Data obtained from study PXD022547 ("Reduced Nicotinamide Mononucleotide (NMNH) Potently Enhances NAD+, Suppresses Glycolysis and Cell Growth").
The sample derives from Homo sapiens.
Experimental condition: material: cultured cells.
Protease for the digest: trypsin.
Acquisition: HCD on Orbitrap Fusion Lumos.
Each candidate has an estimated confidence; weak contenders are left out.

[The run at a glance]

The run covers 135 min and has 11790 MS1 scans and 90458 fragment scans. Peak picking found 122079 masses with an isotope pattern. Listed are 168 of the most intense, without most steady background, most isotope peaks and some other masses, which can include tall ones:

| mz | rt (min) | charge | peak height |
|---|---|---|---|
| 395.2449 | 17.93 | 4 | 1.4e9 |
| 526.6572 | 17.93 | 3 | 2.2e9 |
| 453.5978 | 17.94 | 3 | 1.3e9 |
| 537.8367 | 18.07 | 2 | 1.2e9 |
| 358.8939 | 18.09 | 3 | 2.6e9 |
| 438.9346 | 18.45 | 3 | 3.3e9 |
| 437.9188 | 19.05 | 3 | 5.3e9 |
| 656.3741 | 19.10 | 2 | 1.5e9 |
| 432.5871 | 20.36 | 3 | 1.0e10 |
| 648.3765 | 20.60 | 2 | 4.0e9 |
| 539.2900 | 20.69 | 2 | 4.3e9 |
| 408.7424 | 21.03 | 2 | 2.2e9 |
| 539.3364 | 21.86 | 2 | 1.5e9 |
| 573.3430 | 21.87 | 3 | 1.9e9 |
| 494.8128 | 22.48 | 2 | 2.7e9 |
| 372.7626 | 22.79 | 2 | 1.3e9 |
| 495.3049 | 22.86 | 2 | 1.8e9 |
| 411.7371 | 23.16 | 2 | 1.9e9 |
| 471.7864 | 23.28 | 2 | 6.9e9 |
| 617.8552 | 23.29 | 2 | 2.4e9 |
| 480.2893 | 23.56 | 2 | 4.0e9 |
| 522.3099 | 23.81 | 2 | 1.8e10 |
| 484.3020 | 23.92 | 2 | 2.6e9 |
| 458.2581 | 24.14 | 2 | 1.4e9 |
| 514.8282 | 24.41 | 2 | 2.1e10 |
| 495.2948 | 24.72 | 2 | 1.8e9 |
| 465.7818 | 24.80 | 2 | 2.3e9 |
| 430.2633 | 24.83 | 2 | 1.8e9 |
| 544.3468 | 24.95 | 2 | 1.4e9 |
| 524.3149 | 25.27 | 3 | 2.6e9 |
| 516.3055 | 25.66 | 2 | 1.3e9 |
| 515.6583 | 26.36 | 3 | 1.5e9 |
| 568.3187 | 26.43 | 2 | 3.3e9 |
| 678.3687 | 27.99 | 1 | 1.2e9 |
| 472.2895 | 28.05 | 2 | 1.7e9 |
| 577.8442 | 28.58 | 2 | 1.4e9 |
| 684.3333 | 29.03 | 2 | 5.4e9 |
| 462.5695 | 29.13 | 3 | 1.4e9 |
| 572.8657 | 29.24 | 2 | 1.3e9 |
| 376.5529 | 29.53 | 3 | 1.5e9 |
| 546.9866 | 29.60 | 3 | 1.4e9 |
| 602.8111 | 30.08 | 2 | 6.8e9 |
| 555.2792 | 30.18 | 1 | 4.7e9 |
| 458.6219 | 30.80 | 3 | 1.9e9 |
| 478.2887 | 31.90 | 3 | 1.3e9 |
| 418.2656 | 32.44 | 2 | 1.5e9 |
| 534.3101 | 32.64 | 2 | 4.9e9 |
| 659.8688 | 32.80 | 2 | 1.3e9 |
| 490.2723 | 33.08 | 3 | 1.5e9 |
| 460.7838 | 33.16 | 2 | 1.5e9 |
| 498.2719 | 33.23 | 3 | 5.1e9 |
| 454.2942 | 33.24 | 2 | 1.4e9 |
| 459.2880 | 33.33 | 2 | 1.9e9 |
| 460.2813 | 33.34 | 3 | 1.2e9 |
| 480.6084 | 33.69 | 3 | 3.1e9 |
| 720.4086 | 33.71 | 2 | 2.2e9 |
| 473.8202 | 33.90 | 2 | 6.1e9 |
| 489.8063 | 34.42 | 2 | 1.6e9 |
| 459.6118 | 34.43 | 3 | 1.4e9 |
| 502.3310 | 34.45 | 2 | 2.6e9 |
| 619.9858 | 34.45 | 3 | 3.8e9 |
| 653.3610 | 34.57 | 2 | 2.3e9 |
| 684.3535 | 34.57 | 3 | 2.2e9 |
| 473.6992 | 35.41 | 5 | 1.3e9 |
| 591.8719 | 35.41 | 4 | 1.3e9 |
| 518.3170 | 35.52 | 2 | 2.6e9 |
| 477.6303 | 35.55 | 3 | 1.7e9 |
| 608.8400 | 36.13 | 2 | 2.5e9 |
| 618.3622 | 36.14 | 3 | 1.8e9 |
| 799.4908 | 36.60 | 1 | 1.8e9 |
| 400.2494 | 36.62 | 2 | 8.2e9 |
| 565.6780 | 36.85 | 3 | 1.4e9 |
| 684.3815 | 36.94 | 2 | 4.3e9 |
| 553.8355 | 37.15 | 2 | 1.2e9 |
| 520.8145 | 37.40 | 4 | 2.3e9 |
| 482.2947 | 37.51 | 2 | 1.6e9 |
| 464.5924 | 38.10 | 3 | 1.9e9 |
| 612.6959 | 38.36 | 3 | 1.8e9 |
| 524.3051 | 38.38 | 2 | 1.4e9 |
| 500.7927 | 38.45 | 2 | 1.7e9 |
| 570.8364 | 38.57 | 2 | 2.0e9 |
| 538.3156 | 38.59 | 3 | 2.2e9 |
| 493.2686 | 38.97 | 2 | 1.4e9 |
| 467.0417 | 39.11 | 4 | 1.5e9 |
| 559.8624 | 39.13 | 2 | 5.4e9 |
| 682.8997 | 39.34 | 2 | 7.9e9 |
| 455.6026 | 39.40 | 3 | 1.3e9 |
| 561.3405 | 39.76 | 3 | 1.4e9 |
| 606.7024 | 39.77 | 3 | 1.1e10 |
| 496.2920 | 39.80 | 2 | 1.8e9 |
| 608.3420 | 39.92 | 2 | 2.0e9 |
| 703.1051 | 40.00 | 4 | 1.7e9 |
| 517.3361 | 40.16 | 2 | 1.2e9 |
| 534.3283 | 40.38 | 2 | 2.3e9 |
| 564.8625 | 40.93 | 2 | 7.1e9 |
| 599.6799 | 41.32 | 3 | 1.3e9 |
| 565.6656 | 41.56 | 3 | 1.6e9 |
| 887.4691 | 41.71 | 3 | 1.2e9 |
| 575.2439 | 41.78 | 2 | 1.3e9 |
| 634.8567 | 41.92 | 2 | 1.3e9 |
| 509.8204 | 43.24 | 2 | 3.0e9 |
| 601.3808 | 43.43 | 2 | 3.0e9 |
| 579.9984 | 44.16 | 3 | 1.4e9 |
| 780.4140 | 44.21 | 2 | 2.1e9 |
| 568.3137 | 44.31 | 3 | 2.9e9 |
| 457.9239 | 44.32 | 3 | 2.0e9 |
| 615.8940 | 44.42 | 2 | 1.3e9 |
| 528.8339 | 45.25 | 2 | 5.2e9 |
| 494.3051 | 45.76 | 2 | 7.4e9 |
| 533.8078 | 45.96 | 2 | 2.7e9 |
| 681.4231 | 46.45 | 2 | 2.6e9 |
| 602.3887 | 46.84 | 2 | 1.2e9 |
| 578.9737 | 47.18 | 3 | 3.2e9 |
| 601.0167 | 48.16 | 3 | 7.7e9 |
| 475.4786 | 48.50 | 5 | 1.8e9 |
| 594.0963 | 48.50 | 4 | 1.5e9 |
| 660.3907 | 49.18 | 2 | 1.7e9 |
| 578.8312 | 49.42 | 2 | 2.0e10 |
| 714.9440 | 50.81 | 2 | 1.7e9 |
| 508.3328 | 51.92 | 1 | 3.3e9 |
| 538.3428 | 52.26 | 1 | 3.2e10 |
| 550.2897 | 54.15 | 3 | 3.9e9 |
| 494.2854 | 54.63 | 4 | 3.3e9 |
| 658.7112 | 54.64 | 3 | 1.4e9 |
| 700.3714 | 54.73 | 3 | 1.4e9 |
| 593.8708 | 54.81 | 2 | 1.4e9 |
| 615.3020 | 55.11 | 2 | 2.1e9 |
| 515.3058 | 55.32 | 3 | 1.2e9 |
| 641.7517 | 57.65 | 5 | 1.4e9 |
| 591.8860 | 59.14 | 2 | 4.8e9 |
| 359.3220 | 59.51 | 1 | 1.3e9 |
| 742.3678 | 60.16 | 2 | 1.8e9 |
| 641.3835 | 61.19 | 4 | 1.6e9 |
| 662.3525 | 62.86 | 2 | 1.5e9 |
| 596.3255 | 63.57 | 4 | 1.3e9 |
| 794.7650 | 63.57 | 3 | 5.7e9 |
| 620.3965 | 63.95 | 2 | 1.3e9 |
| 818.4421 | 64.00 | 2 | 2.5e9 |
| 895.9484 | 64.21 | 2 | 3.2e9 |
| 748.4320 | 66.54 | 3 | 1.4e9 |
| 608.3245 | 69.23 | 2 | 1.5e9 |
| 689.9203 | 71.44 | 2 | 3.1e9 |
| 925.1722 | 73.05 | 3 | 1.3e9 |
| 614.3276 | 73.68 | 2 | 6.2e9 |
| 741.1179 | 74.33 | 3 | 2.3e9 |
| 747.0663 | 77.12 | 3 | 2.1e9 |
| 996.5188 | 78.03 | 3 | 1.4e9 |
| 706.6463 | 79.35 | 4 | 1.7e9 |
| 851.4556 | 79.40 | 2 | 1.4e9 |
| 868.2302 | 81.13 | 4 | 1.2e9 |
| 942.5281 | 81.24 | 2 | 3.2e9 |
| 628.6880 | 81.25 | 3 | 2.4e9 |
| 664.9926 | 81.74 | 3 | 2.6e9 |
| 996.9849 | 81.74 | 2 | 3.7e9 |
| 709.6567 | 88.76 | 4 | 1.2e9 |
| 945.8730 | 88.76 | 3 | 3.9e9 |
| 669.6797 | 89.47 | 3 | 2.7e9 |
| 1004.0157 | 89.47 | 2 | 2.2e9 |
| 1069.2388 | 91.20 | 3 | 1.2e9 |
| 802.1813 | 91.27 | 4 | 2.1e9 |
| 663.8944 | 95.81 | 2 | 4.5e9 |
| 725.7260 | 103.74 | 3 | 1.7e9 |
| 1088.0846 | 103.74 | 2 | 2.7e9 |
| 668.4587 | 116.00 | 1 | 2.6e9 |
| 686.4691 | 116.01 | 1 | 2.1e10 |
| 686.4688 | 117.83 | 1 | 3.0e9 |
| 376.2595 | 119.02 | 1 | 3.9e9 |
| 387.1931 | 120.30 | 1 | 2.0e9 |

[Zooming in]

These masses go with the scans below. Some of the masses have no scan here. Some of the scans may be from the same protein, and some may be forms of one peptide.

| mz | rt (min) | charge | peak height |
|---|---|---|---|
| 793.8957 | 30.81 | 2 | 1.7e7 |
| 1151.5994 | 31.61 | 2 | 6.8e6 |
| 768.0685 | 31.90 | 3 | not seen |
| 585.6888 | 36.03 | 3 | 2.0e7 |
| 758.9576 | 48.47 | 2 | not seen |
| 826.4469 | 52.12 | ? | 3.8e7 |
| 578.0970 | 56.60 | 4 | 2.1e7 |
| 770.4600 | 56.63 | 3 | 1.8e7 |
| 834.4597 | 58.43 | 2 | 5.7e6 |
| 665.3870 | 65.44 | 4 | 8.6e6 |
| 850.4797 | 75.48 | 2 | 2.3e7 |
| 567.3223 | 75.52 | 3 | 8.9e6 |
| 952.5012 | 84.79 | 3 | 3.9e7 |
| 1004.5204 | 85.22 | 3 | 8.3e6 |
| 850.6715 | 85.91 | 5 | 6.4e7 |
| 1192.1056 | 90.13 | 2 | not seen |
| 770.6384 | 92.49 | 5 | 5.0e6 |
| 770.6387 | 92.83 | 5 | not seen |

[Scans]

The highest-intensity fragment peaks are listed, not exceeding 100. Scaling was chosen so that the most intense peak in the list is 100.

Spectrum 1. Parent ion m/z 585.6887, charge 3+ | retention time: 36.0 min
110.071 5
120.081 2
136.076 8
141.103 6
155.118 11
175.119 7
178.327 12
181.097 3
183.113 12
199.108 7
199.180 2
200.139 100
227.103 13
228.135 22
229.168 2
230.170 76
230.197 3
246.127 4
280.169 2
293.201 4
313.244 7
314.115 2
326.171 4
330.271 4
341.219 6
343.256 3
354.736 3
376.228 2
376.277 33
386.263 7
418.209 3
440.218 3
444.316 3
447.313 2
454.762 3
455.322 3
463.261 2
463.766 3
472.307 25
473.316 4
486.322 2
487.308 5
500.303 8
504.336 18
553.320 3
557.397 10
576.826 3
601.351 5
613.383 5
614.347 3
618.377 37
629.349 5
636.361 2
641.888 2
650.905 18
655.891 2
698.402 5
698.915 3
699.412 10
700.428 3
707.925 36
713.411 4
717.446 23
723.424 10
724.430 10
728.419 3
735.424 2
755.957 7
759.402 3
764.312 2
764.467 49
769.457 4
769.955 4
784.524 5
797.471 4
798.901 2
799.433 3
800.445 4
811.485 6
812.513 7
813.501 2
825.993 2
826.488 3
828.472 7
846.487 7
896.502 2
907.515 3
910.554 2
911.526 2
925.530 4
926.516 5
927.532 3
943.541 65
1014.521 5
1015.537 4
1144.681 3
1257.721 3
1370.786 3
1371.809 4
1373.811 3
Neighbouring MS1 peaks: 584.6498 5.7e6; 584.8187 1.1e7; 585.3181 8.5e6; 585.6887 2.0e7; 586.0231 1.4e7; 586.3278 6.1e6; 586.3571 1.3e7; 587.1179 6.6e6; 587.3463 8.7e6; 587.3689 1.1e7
Possible sequences:
- NILNK[TMT6plex]PEVNQK[TMT6plex]	99%
Fragment matches:
mz,ion
199.108,int. PE-CO
200.139,a2
227.103,int. PE
228.135,b2
230.170,tag ion
326.171,int. PEV
341.219,b3
376.277,y1
444.316,int. NK[TMT6plex]-CO
463.766,y6-NH3++
472.307,int. NK[TMT6plex]
486.322,y2-H2O
487.308,y2-NH3
504.336,y2
601.351,y3-NH3
618.377,y3
650.905,y7++
698.402,int. NK[TMT6plex]PE
698.915,y8-H2O++
699.412,y8-NH3++
707.925,y8++
717.446,y4
755.957,y9-NH3++
764.467,y9++
784.524,a5
812.513,b5
828.472,y5-H2O
846.487,y5
925.530,y6-H2O
926.516,y6-NH3
943.541,y6

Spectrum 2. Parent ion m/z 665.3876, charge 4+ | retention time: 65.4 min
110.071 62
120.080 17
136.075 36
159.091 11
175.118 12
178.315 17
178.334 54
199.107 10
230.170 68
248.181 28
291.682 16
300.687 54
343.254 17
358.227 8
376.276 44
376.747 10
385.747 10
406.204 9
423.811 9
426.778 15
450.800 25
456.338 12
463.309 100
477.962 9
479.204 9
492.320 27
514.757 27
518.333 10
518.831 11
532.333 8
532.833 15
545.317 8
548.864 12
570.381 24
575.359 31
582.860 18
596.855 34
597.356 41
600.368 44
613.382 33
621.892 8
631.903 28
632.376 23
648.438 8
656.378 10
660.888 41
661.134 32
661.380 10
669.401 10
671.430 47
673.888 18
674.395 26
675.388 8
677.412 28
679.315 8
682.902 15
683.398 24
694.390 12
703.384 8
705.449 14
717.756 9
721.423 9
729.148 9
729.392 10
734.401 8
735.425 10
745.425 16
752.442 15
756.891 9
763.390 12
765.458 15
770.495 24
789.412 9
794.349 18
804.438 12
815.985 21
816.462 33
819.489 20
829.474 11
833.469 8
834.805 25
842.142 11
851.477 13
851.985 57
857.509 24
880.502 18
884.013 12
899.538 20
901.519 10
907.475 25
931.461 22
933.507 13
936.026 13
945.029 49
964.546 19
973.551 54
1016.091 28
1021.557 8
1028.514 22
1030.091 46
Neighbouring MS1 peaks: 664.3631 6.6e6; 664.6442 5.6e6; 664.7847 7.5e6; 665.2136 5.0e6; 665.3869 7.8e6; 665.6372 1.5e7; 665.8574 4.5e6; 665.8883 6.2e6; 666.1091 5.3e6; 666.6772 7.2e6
Possible sequences:
- [TMT6plex]-LLNTVEETTK[TMT6plex]DVSGLHSK[TMT6plex]	99%
Fragment matches:
mz,ion
110.071,imm. H
230.170,tag ion
291.682,y3-H2O++
300.687,y3++
343.254,b1
376.276,y1
456.338,b2
463.309,y2
570.381,b3
600.368,y3
660.888,precursor-H2O++++
661.134,precursor-NH3++++
661.380,precursor-NH3++++ M+1
671.430,b4
675.388,int. TTK[TMT6plex]D
765.458,y10++
770.495,b5
815.985,y11++
851.985,b11++
857.509,y6
880.502,y12++
899.538,b6
901.519,b12++
936.026,b13-H2O++
945.029,b13++
964.546,b14-H2O++
973.551,b14++
1030.091,b15++

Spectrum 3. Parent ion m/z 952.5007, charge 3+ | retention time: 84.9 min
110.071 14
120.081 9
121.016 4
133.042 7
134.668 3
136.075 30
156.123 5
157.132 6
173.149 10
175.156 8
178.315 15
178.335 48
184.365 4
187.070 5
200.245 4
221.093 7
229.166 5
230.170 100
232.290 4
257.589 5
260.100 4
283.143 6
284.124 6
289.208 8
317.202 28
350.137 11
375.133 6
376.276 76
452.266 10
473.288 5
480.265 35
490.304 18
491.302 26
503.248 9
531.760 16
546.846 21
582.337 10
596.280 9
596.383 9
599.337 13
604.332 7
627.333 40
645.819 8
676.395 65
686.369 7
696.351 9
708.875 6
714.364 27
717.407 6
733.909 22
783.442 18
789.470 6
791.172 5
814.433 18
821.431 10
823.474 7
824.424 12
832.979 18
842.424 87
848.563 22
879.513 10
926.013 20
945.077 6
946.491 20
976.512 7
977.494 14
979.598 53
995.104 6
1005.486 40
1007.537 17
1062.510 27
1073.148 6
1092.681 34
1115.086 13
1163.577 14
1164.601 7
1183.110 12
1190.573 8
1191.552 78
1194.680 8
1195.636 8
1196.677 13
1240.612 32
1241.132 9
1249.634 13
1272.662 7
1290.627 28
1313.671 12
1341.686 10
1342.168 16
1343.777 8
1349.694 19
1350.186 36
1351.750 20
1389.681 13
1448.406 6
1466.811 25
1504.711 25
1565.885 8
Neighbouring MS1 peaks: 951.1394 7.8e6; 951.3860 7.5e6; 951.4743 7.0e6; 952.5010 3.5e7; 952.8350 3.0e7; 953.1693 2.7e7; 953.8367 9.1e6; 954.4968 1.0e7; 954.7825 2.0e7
Possible sequences:
- [TMT6plex]-SYFSQYGEVVDC[Carbamidomethyl]VIMK[TMT6plex]DK[TMT6plex]	99%
Fragment matches:
mz,ion
120.081,imm. F
133.042,imm. C(cam)
136.075,imm. Y
187.070,int. GE
221.093,int. YG
230.170,tag ion
289.208,a1
317.202,b1
350.137,int. YGE
375.133,int. VDC[Carbamidomethyl]
376.276,y1
452.266,a2
473.288,y2-H2O
480.265,b2
490.304,y4++
491.302,y2
546.846,y5++
596.383,y6++
599.337,a3
604.332,int. MK[TMT6plex]D
627.333,b3
676.395,y7++
686.369,a4
696.351,b4-H2O
714.364,b4
733.909,y8++
783.442,y9++
814.433,a5
832.979,y10++
842.424,b5
848.563,y3
926.013,y12++
946.491,precursor-H2O+++
977.494,a6
979.598,y4
1005.486,b6
1007.537,y13++
1062.510,b7
1092.681,y5
1115.086,y15++
1183.110,b16++
1191.552,b8
1240.612,b17++
1290.627,b9
1389.681,b10
1466.811,y8
1504.711,b11
1565.885,y9

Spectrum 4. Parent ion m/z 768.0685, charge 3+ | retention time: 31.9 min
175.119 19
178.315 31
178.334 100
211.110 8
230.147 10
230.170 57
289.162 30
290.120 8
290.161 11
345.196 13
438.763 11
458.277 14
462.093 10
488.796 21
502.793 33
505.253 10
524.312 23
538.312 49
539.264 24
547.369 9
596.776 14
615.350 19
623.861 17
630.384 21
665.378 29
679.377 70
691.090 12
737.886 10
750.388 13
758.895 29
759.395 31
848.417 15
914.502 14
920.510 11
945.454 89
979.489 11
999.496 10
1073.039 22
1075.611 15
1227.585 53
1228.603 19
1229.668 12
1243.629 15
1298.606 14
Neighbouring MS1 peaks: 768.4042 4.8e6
Possible sequences:
- [TMT6plex]-DSK[TMT6plex]SQAPGQPGASQWGSR	99%
Fragment matches:
mz,ion
175.119,y1
230.170,tag ion
345.196,b1
438.763,b4++
502.793,b5++
505.253,y4
538.312,b6++
615.350,b8++
679.377,b9++
945.454,y9
979.489,y17++
1075.611,b6
1227.585,y12
1229.668,b8
1298.606,y13

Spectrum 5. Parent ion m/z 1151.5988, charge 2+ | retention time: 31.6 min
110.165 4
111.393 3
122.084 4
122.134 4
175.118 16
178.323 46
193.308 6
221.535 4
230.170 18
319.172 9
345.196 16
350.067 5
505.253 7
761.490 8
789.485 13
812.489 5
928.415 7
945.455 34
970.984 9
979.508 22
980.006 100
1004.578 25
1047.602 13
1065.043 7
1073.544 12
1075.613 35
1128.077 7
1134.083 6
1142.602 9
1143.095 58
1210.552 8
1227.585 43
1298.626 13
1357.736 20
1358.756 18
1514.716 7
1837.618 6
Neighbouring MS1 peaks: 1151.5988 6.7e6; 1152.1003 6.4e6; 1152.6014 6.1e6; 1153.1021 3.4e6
The same neutral mass as scan 4, in a different charge state and at about the same time. Shared peaks include scan 4's b1, b6, y1, y4, y9, y12, y13 and y17++.
Possible sequences:
- [TMT6plex]-DSK[TMT6plex]SQAPGQPGASQWGSR	90%
Fragment matches:
mz,ion
175.118,y1
230.170,tag ion
319.172,y3
345.196,b1
505.253,y4
761.490,a3
789.485,b3
945.455,y9
970.984,y17-NH3++
979.508,y17++
1004.578,b5
1075.613,b6
1142.602,precursor-H2O++
1143.095,precursor-NH3++
1210.552,y12-NH3
1227.585,y12
1298.626,y13
1357.736,b9

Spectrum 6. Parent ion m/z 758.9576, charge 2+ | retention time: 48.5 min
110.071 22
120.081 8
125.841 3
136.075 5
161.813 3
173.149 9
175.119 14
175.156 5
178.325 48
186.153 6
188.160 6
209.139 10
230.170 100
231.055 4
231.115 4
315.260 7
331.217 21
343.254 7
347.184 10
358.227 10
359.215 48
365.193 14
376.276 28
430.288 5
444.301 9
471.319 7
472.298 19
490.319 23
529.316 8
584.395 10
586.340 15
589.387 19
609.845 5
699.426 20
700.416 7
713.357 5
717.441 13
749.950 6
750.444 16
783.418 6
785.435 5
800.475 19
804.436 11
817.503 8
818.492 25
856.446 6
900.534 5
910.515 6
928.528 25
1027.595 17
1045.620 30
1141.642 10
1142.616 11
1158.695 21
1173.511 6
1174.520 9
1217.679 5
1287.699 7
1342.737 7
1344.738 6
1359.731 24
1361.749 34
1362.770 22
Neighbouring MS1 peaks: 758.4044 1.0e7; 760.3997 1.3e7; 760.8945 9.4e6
Possible sequences:
- [TMT6plex]-EIGGLTQVNK[TMT6plex]	99%
Fragment matches:
mz,ion
230.170,tag ion
331.217,a1
359.215,b1
376.276,y1
444.301,a2
472.298,b2
490.319,y2
529.316,b3
586.340,b4
589.387,y3
699.426,b5
700.416,y4-NH3
717.441,y4
749.950,precursor-H2O++
750.444,precursor-NH3++
800.475,b6
818.492,y5
900.534,a7
910.515,b7-H2O
928.528,b7
1027.595,b8
1045.620,y8
1141.642,b9
1158.695,y9

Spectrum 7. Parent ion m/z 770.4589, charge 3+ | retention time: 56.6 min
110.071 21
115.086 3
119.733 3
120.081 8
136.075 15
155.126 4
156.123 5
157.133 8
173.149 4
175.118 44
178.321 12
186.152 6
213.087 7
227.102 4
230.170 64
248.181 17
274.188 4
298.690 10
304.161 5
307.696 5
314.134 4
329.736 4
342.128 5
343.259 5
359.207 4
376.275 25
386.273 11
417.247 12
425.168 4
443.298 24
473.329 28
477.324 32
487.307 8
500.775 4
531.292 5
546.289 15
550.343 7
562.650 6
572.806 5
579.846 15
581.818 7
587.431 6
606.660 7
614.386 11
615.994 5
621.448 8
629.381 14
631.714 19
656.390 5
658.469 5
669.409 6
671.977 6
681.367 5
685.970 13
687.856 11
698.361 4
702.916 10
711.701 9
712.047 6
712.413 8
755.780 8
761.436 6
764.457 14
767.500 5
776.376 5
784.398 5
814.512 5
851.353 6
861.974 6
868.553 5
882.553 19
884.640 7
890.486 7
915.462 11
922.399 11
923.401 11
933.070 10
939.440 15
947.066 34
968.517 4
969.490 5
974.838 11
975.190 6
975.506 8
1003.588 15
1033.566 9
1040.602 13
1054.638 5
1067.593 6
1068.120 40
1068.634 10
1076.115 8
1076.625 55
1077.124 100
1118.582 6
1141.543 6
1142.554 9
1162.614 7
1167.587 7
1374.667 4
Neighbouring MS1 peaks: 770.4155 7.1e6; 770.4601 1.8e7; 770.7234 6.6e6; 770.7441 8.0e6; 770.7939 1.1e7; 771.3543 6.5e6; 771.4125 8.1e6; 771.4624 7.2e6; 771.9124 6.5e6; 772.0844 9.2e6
Possible sequences:
- [TMT6plex]-K[TMT6plex]ALIK[TMT6plex]EYTEEIER	99%
Fragment matches:
mz,ion
136.075,imm. Y
175.118,y1
230.170,tag ion
304.161,y2
329.736,b2++
386.273,b3++
417.247,y3
546.289,y4
587.431,b1
621.448,b5++
658.469,b2
685.970,b6++
764.457,precursor-H2O+++
767.500,b7++
776.376,y6
861.974,y12++
882.553,b9++
884.640,b4
939.440,y7
947.066,b10++
1068.120,b12++

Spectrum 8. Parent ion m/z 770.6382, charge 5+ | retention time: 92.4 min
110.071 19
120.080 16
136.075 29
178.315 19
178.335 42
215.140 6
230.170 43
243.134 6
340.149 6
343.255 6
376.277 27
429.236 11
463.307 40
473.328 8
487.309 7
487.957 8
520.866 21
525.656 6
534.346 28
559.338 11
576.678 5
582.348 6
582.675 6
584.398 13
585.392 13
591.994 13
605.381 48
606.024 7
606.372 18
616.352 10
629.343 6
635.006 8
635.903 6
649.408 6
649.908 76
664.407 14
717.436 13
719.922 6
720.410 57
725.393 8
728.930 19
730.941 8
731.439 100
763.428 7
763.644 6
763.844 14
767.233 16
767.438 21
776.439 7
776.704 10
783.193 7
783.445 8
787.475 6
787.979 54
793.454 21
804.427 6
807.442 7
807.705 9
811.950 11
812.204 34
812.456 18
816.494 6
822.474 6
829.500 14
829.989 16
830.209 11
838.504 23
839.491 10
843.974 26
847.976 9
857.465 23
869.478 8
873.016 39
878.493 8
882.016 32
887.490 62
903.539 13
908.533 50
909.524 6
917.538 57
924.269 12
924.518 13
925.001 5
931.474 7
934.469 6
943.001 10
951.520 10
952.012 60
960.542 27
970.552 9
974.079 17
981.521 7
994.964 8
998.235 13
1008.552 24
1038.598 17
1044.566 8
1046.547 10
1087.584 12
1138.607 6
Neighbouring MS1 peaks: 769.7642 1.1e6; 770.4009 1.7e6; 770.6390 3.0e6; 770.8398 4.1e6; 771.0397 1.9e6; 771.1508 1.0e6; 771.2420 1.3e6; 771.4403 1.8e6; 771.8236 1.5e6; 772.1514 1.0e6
Possible sequences:
- [TMT6plex]-LQLVK[TMT6plex]EEYITSALESTEEK[TMT6plex]LHDAASK[TMT6plex]	99%
Fragment matches:
mz,ion
110.071,imm. H
136.075,imm. Y
215.140,int. IT
230.170,tag ion
243.134,int. LE
343.255,b1
376.277,y1
429.236,y6++
463.307,y2
487.309,int. K[TMT6plex]E
520.866,b5++
534.346,y3
584.398,b3
585.392,b6++
591.994,y12+++
605.381,y4
616.352,int. K[TMT6plex]EE
635.006,y13+++
649.908,b7++
664.407,y8++
719.922,y9-H2O++
720.410,y5
725.393,y16+++
728.930,y9++
731.439,b8++
767.233,precursor-NH3^5
767.438,precursor-NH3^5 M+1
787.979,b9++
793.454,y10++
829.500,b10-H2O++
829.989,b10-NH3++
838.504,b10++
843.974,y11++
857.465,y6
873.016,b11-H2O++
878.493,y12-H2O++
882.016,b11++
887.490,y12++
908.533,b12-H2O++
917.538,b12++
943.001,y13-H2O++
952.012,y13++
960.542,b19+++
970.552,y7
974.079,b13++
998.235,b20+++
1008.552,y14++
1038.598,b14++
1087.584,y16++

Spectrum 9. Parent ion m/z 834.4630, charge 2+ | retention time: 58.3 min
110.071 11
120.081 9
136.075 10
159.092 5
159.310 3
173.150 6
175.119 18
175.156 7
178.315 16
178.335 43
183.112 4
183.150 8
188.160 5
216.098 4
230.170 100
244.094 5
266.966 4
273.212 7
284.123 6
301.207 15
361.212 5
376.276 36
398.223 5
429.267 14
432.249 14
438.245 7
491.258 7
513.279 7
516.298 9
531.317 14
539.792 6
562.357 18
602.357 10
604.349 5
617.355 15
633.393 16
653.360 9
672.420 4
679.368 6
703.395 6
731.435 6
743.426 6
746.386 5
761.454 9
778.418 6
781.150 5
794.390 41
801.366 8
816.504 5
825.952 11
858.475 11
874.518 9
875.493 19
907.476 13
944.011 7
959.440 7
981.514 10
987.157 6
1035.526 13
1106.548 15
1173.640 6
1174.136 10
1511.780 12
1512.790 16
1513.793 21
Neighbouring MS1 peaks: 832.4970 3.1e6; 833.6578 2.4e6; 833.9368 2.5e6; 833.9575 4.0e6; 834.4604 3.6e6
Possible sequences:
- [TMT6plex]-AQSYDIQAWK[TMT6plex]	99%
Fragment matches:
mz,ion
136.075,imm. Y
159.092,imm. W
230.170,tag ion
273.212,a1
301.207,b1
376.276,y1
429.267,b2
516.298,b3
562.357,y2
633.393,y3
679.368,b4
761.454,y4
794.390,b5
825.952,precursor-NH3++
907.476,b6
1035.526,b7

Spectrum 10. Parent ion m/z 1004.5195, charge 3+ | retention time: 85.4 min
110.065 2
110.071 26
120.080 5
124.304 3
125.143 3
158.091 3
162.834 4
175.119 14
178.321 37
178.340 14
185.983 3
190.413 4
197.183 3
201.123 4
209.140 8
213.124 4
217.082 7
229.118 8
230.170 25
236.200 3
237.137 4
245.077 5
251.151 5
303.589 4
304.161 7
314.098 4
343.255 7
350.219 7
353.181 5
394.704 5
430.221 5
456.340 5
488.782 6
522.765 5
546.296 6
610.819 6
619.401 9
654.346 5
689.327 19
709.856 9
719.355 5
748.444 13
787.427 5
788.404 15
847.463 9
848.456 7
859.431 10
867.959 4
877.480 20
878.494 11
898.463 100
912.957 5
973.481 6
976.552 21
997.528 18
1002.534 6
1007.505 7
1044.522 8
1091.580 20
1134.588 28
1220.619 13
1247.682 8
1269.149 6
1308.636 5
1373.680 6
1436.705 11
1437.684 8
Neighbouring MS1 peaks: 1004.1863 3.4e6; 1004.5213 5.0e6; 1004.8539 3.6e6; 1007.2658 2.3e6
Possible sequences: no confident match
A peptide near this m/z would explain some peaks: [TMT6plex]-ILYEEVDESEVEVIHVPSPALEER (3+), giving y1 175.119, y2 304.161, b2 456.340, b3 619.401, b4 748.444, y8 898.463, b6 976.552, y9 997.528, b7 1091.580, y10 1134.588, b8 1220.619, y11 1247.682, b10 1436.705

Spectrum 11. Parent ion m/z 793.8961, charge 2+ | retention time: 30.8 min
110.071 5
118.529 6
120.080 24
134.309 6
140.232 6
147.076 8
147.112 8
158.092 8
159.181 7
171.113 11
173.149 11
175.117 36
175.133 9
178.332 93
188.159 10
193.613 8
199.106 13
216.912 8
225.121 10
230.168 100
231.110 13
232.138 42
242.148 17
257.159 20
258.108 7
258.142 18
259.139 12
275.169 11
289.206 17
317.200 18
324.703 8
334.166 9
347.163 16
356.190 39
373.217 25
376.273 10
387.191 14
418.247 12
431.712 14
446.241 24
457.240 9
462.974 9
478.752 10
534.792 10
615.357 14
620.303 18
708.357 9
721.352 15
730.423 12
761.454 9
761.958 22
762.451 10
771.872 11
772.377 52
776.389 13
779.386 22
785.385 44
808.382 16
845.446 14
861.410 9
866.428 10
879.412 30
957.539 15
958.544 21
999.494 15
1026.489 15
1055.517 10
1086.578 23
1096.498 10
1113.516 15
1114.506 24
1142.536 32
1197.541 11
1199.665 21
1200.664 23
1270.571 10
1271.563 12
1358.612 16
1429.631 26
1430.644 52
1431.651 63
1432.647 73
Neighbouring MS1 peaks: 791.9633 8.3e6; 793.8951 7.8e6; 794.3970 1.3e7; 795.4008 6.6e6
Possible sequences:
- [TMT6plex]-SESSTSAFSTPTR	99%
Fragment matches:
mz,ion
120.080,imm. F
158.092,y1-NH3
175.117,y1
230.168,tag ion
259.139,y2-NH3
289.206,a1
317.200,b1
356.190,y3-NH3
373.217,y3
418.247,a2
446.241,b2
457.240,y4-NH3
620.303,b4
708.357,y6
721.352,b5
785.385,precursor-NH3++
808.382,b6
861.410,b7-H2O
866.428,y8
879.412,b7
1026.489,b8
1113.516,b9
1270.571,y12
1271.563,y12 M+1

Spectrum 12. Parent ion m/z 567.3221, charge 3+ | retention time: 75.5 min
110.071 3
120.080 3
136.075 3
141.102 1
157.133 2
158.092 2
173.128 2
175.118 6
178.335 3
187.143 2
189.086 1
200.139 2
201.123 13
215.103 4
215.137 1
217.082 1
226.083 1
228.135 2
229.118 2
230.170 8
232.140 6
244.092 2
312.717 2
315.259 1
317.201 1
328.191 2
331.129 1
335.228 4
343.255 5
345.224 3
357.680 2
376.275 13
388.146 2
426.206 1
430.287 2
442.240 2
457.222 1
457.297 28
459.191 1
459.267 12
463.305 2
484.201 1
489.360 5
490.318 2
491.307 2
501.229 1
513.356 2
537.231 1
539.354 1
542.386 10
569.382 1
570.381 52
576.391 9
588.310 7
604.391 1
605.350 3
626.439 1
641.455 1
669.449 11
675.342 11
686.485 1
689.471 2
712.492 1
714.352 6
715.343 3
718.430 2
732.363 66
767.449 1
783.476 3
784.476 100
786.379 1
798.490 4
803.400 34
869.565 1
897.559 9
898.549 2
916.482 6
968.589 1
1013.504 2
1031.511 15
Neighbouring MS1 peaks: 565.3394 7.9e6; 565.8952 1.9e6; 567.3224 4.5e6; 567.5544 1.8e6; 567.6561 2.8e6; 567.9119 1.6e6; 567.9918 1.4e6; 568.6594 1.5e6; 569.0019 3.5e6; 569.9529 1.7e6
Possible sequences:
- [TMT6plex]-LNLVDLAGSENIGR	99%
Fragment matches:
mz,ion
158.092,y1-NH3
175.118,y1
189.086,int. SE-CO
200.139,int. NL-CO
201.123,int. DL-CO
215.103,int. VD
217.082,int. SE
226.083,int. EN-H2O
228.135,int. NL
229.118,int. DL
230.170,tag ion
232.140,y2
244.092,int. EN
315.259,a1
343.255,b1
345.224,y3
357.680,y7-H2O++
388.146,int. GSEN
442.240,y4-NH3
457.297,b2
459.267,y4
542.386,a3
570.381,b3
588.310,y5
641.455,a4
669.449,b4
675.342,y6
714.352,y7-H2O
715.343,y7-NH3
732.363,y7
767.449,b5-NH3
784.476,b5
786.379,y8-NH3
803.400,y8
869.565,a6
897.559,b6
916.482,y9
968.589,b7
1013.504,y10-H2O
1031.511,y10

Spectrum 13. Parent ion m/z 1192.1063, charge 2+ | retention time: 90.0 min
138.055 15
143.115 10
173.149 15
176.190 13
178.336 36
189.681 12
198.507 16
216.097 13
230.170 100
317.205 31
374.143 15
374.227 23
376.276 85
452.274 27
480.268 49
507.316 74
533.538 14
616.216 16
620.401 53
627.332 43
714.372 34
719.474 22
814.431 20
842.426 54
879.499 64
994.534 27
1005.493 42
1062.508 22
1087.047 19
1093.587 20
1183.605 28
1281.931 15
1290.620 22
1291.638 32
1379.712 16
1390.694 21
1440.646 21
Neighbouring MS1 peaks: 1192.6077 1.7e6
Compared with scan 3, this peptide measures about 472.28 Da lighter. The peaks in common include that scan's b2, b3, b4, b5, b6, b7, b9 and y1. Moved by the same mass: that scan's y4 to 507.316 (y2 here), y5 to 620.401 (y3 here), y8 to 994.534 (y6 here), y9 to 1093.587 (y7 here).
Possible sequences:
- [TMT6plex]-SYFSQYGEVVDC[Carbamidomethyl]VIMK[TMT6plex]	99%
Fragment matches:
mz,ion
216.097,int. SQ
230.170,tag ion
317.205,b1
376.276,y1
452.274,a2
480.268,b2
507.316,y2
620.401,y3
627.332,b3
714.372,b4
719.474,y4
814.431,a5
842.426,b5
879.499,y5
994.534,y6
1005.493,b6
1062.508,b7
1093.587,y7
1183.605,precursor-NH3++
1290.620,b9

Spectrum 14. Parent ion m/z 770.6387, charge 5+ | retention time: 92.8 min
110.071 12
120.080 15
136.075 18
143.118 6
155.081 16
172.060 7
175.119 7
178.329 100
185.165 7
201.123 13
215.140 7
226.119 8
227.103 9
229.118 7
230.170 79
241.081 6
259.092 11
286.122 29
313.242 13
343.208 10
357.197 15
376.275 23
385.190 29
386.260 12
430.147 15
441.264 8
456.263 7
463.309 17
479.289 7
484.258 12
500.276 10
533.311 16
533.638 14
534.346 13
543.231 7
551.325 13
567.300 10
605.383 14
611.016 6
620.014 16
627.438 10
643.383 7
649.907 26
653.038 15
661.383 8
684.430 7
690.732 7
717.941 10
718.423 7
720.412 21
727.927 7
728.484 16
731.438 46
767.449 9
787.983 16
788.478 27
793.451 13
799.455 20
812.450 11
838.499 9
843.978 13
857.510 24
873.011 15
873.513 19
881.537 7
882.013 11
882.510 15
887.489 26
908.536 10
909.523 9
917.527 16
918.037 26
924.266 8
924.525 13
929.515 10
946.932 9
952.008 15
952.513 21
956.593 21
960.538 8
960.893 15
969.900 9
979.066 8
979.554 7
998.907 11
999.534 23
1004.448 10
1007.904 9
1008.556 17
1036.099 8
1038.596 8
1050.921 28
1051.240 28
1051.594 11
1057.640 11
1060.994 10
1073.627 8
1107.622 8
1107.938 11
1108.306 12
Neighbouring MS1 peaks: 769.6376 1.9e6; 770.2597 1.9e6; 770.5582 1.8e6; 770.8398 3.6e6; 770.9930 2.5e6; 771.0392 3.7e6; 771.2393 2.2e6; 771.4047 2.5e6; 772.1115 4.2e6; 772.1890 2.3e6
Same precursor as scan 8 and at about the same time. Shared peaks include that scan's y3, y4, y5, y10++, y11++, y12++, y13++ and y14++.
Possible sequences:
- [TMT6plex]-LQLVK[TMT6plex]EEYITSALESTEEK[TMT6plex]LHDAASK[TMT6plex]	99%
Fragment matches:
mz,ion
110.071,imm. H
136.075,imm. Y
230.170,tag ion
376.275,y1
463.309,y2
534.346,y3
605.383,y4
649.907,b7++
720.412,y5
731.438,b8++
787.983,b9++
788.478,b9++ M+1
793.451,y10++
838.499,b10++
843.978,y11++
873.011,b11-H2O++
873.513,b11-NH3++
882.013,b11++
882.510,b11++ M+1
887.489,y12++
908.536,b12-H2O++
917.527,b12++
918.037,b12++ M+1
952.008,y13++
952.513,y13++ M+1
960.538,b19+++
999.534,y14-H2O++
1008.556,y14++
1038.596,b14++
1073.627,b15-NH3++

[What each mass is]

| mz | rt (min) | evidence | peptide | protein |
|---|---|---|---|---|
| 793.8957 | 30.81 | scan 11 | [TMT6plex]-SESSTSAFSTPTR | PHIP |
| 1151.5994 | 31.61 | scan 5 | [TMT6plex]-DSK[TMT6plex]SQAPGQPGASQWGSR | DAZAP1 |
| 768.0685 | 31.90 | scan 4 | [TMT6plex]-DSK[TMT6plex]SQAPGQPGASQWGSR | DAZAP1 |
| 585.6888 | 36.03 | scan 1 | NILNK[TMT6plex]PEVNQK[TMT6plex] | KIF11 |
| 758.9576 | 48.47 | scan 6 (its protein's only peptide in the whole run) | [TMT6plex]-EIGGLTQVNK[TMT6plex] | ARID1A (rests on one peptide) |
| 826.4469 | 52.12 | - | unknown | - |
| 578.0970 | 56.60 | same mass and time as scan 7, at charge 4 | [TMT6plex]-K[TMT6plex]ALIK[TMT6plex]EYTEEIER | KIF11 |
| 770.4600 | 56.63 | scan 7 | [TMT6plex]-K[TMT6plex]ALIK[TMT6plex]EYTEEIER | KIF11 |
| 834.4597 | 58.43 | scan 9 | [TMT6plex]-AQSYDIQAWK[TMT6plex] | PHIP |
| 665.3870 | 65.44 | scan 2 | [TMT6plex]-LLNTVEETTK[TMT6plex]DVSGLHSK[TMT6plex] | KIF11 |
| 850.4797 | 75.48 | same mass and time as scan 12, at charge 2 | [TMT6plex]-LNLVDLAGSENIGR | KIF11 |
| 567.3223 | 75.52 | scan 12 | [TMT6plex]-LNLVDLAGSENIGR | KIF11 |
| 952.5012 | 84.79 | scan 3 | [TMT6plex]-SYFSQYGEVVDC[Carbamidomethyl]VIMK[TMT6plex]DK[TMT6plex] | DAZAP1 |
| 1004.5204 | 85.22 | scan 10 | unknown | - |
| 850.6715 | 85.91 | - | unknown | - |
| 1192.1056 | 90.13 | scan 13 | [TMT6plex]-SYFSQYGEVVDC[Carbamidomethyl]VIMK[TMT6plex] | DAZAP1 |
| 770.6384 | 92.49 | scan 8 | [TMT6plex]-LQLVK[TMT6plex]EEYITSALESTEEK[TMT6plex]LHDAASK[TMT6plex] | KIF11 |
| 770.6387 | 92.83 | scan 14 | [TMT6plex]-LQLVK[TMT6plex]EEYITSALESTEEK[TMT6plex]LHDAASK[TMT6plex] | KIF11 |

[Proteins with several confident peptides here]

- Scans 1, 2, 7, 8, 12 and 14: 5 peptides of Kinesin-like protein KIF11 (KIF11, P52732). These scans cover residues 261-274, 358-368, 372-384 and 473-516 of its 1056 residues.
- Scans 3, 4, 5 and 13: 3 peptides of DAZ-associated protein 1 (DAZAP1, Q96EP5). These scans cover residues 28-45 and 192-209 of its 407 residues.
- Scans 9 and 11: 2 peptides of PH-interacting protein (PHIP, Q8WWQ0). These scans cover residues 1313-1322 and 1471-1483 of its 1821 residues.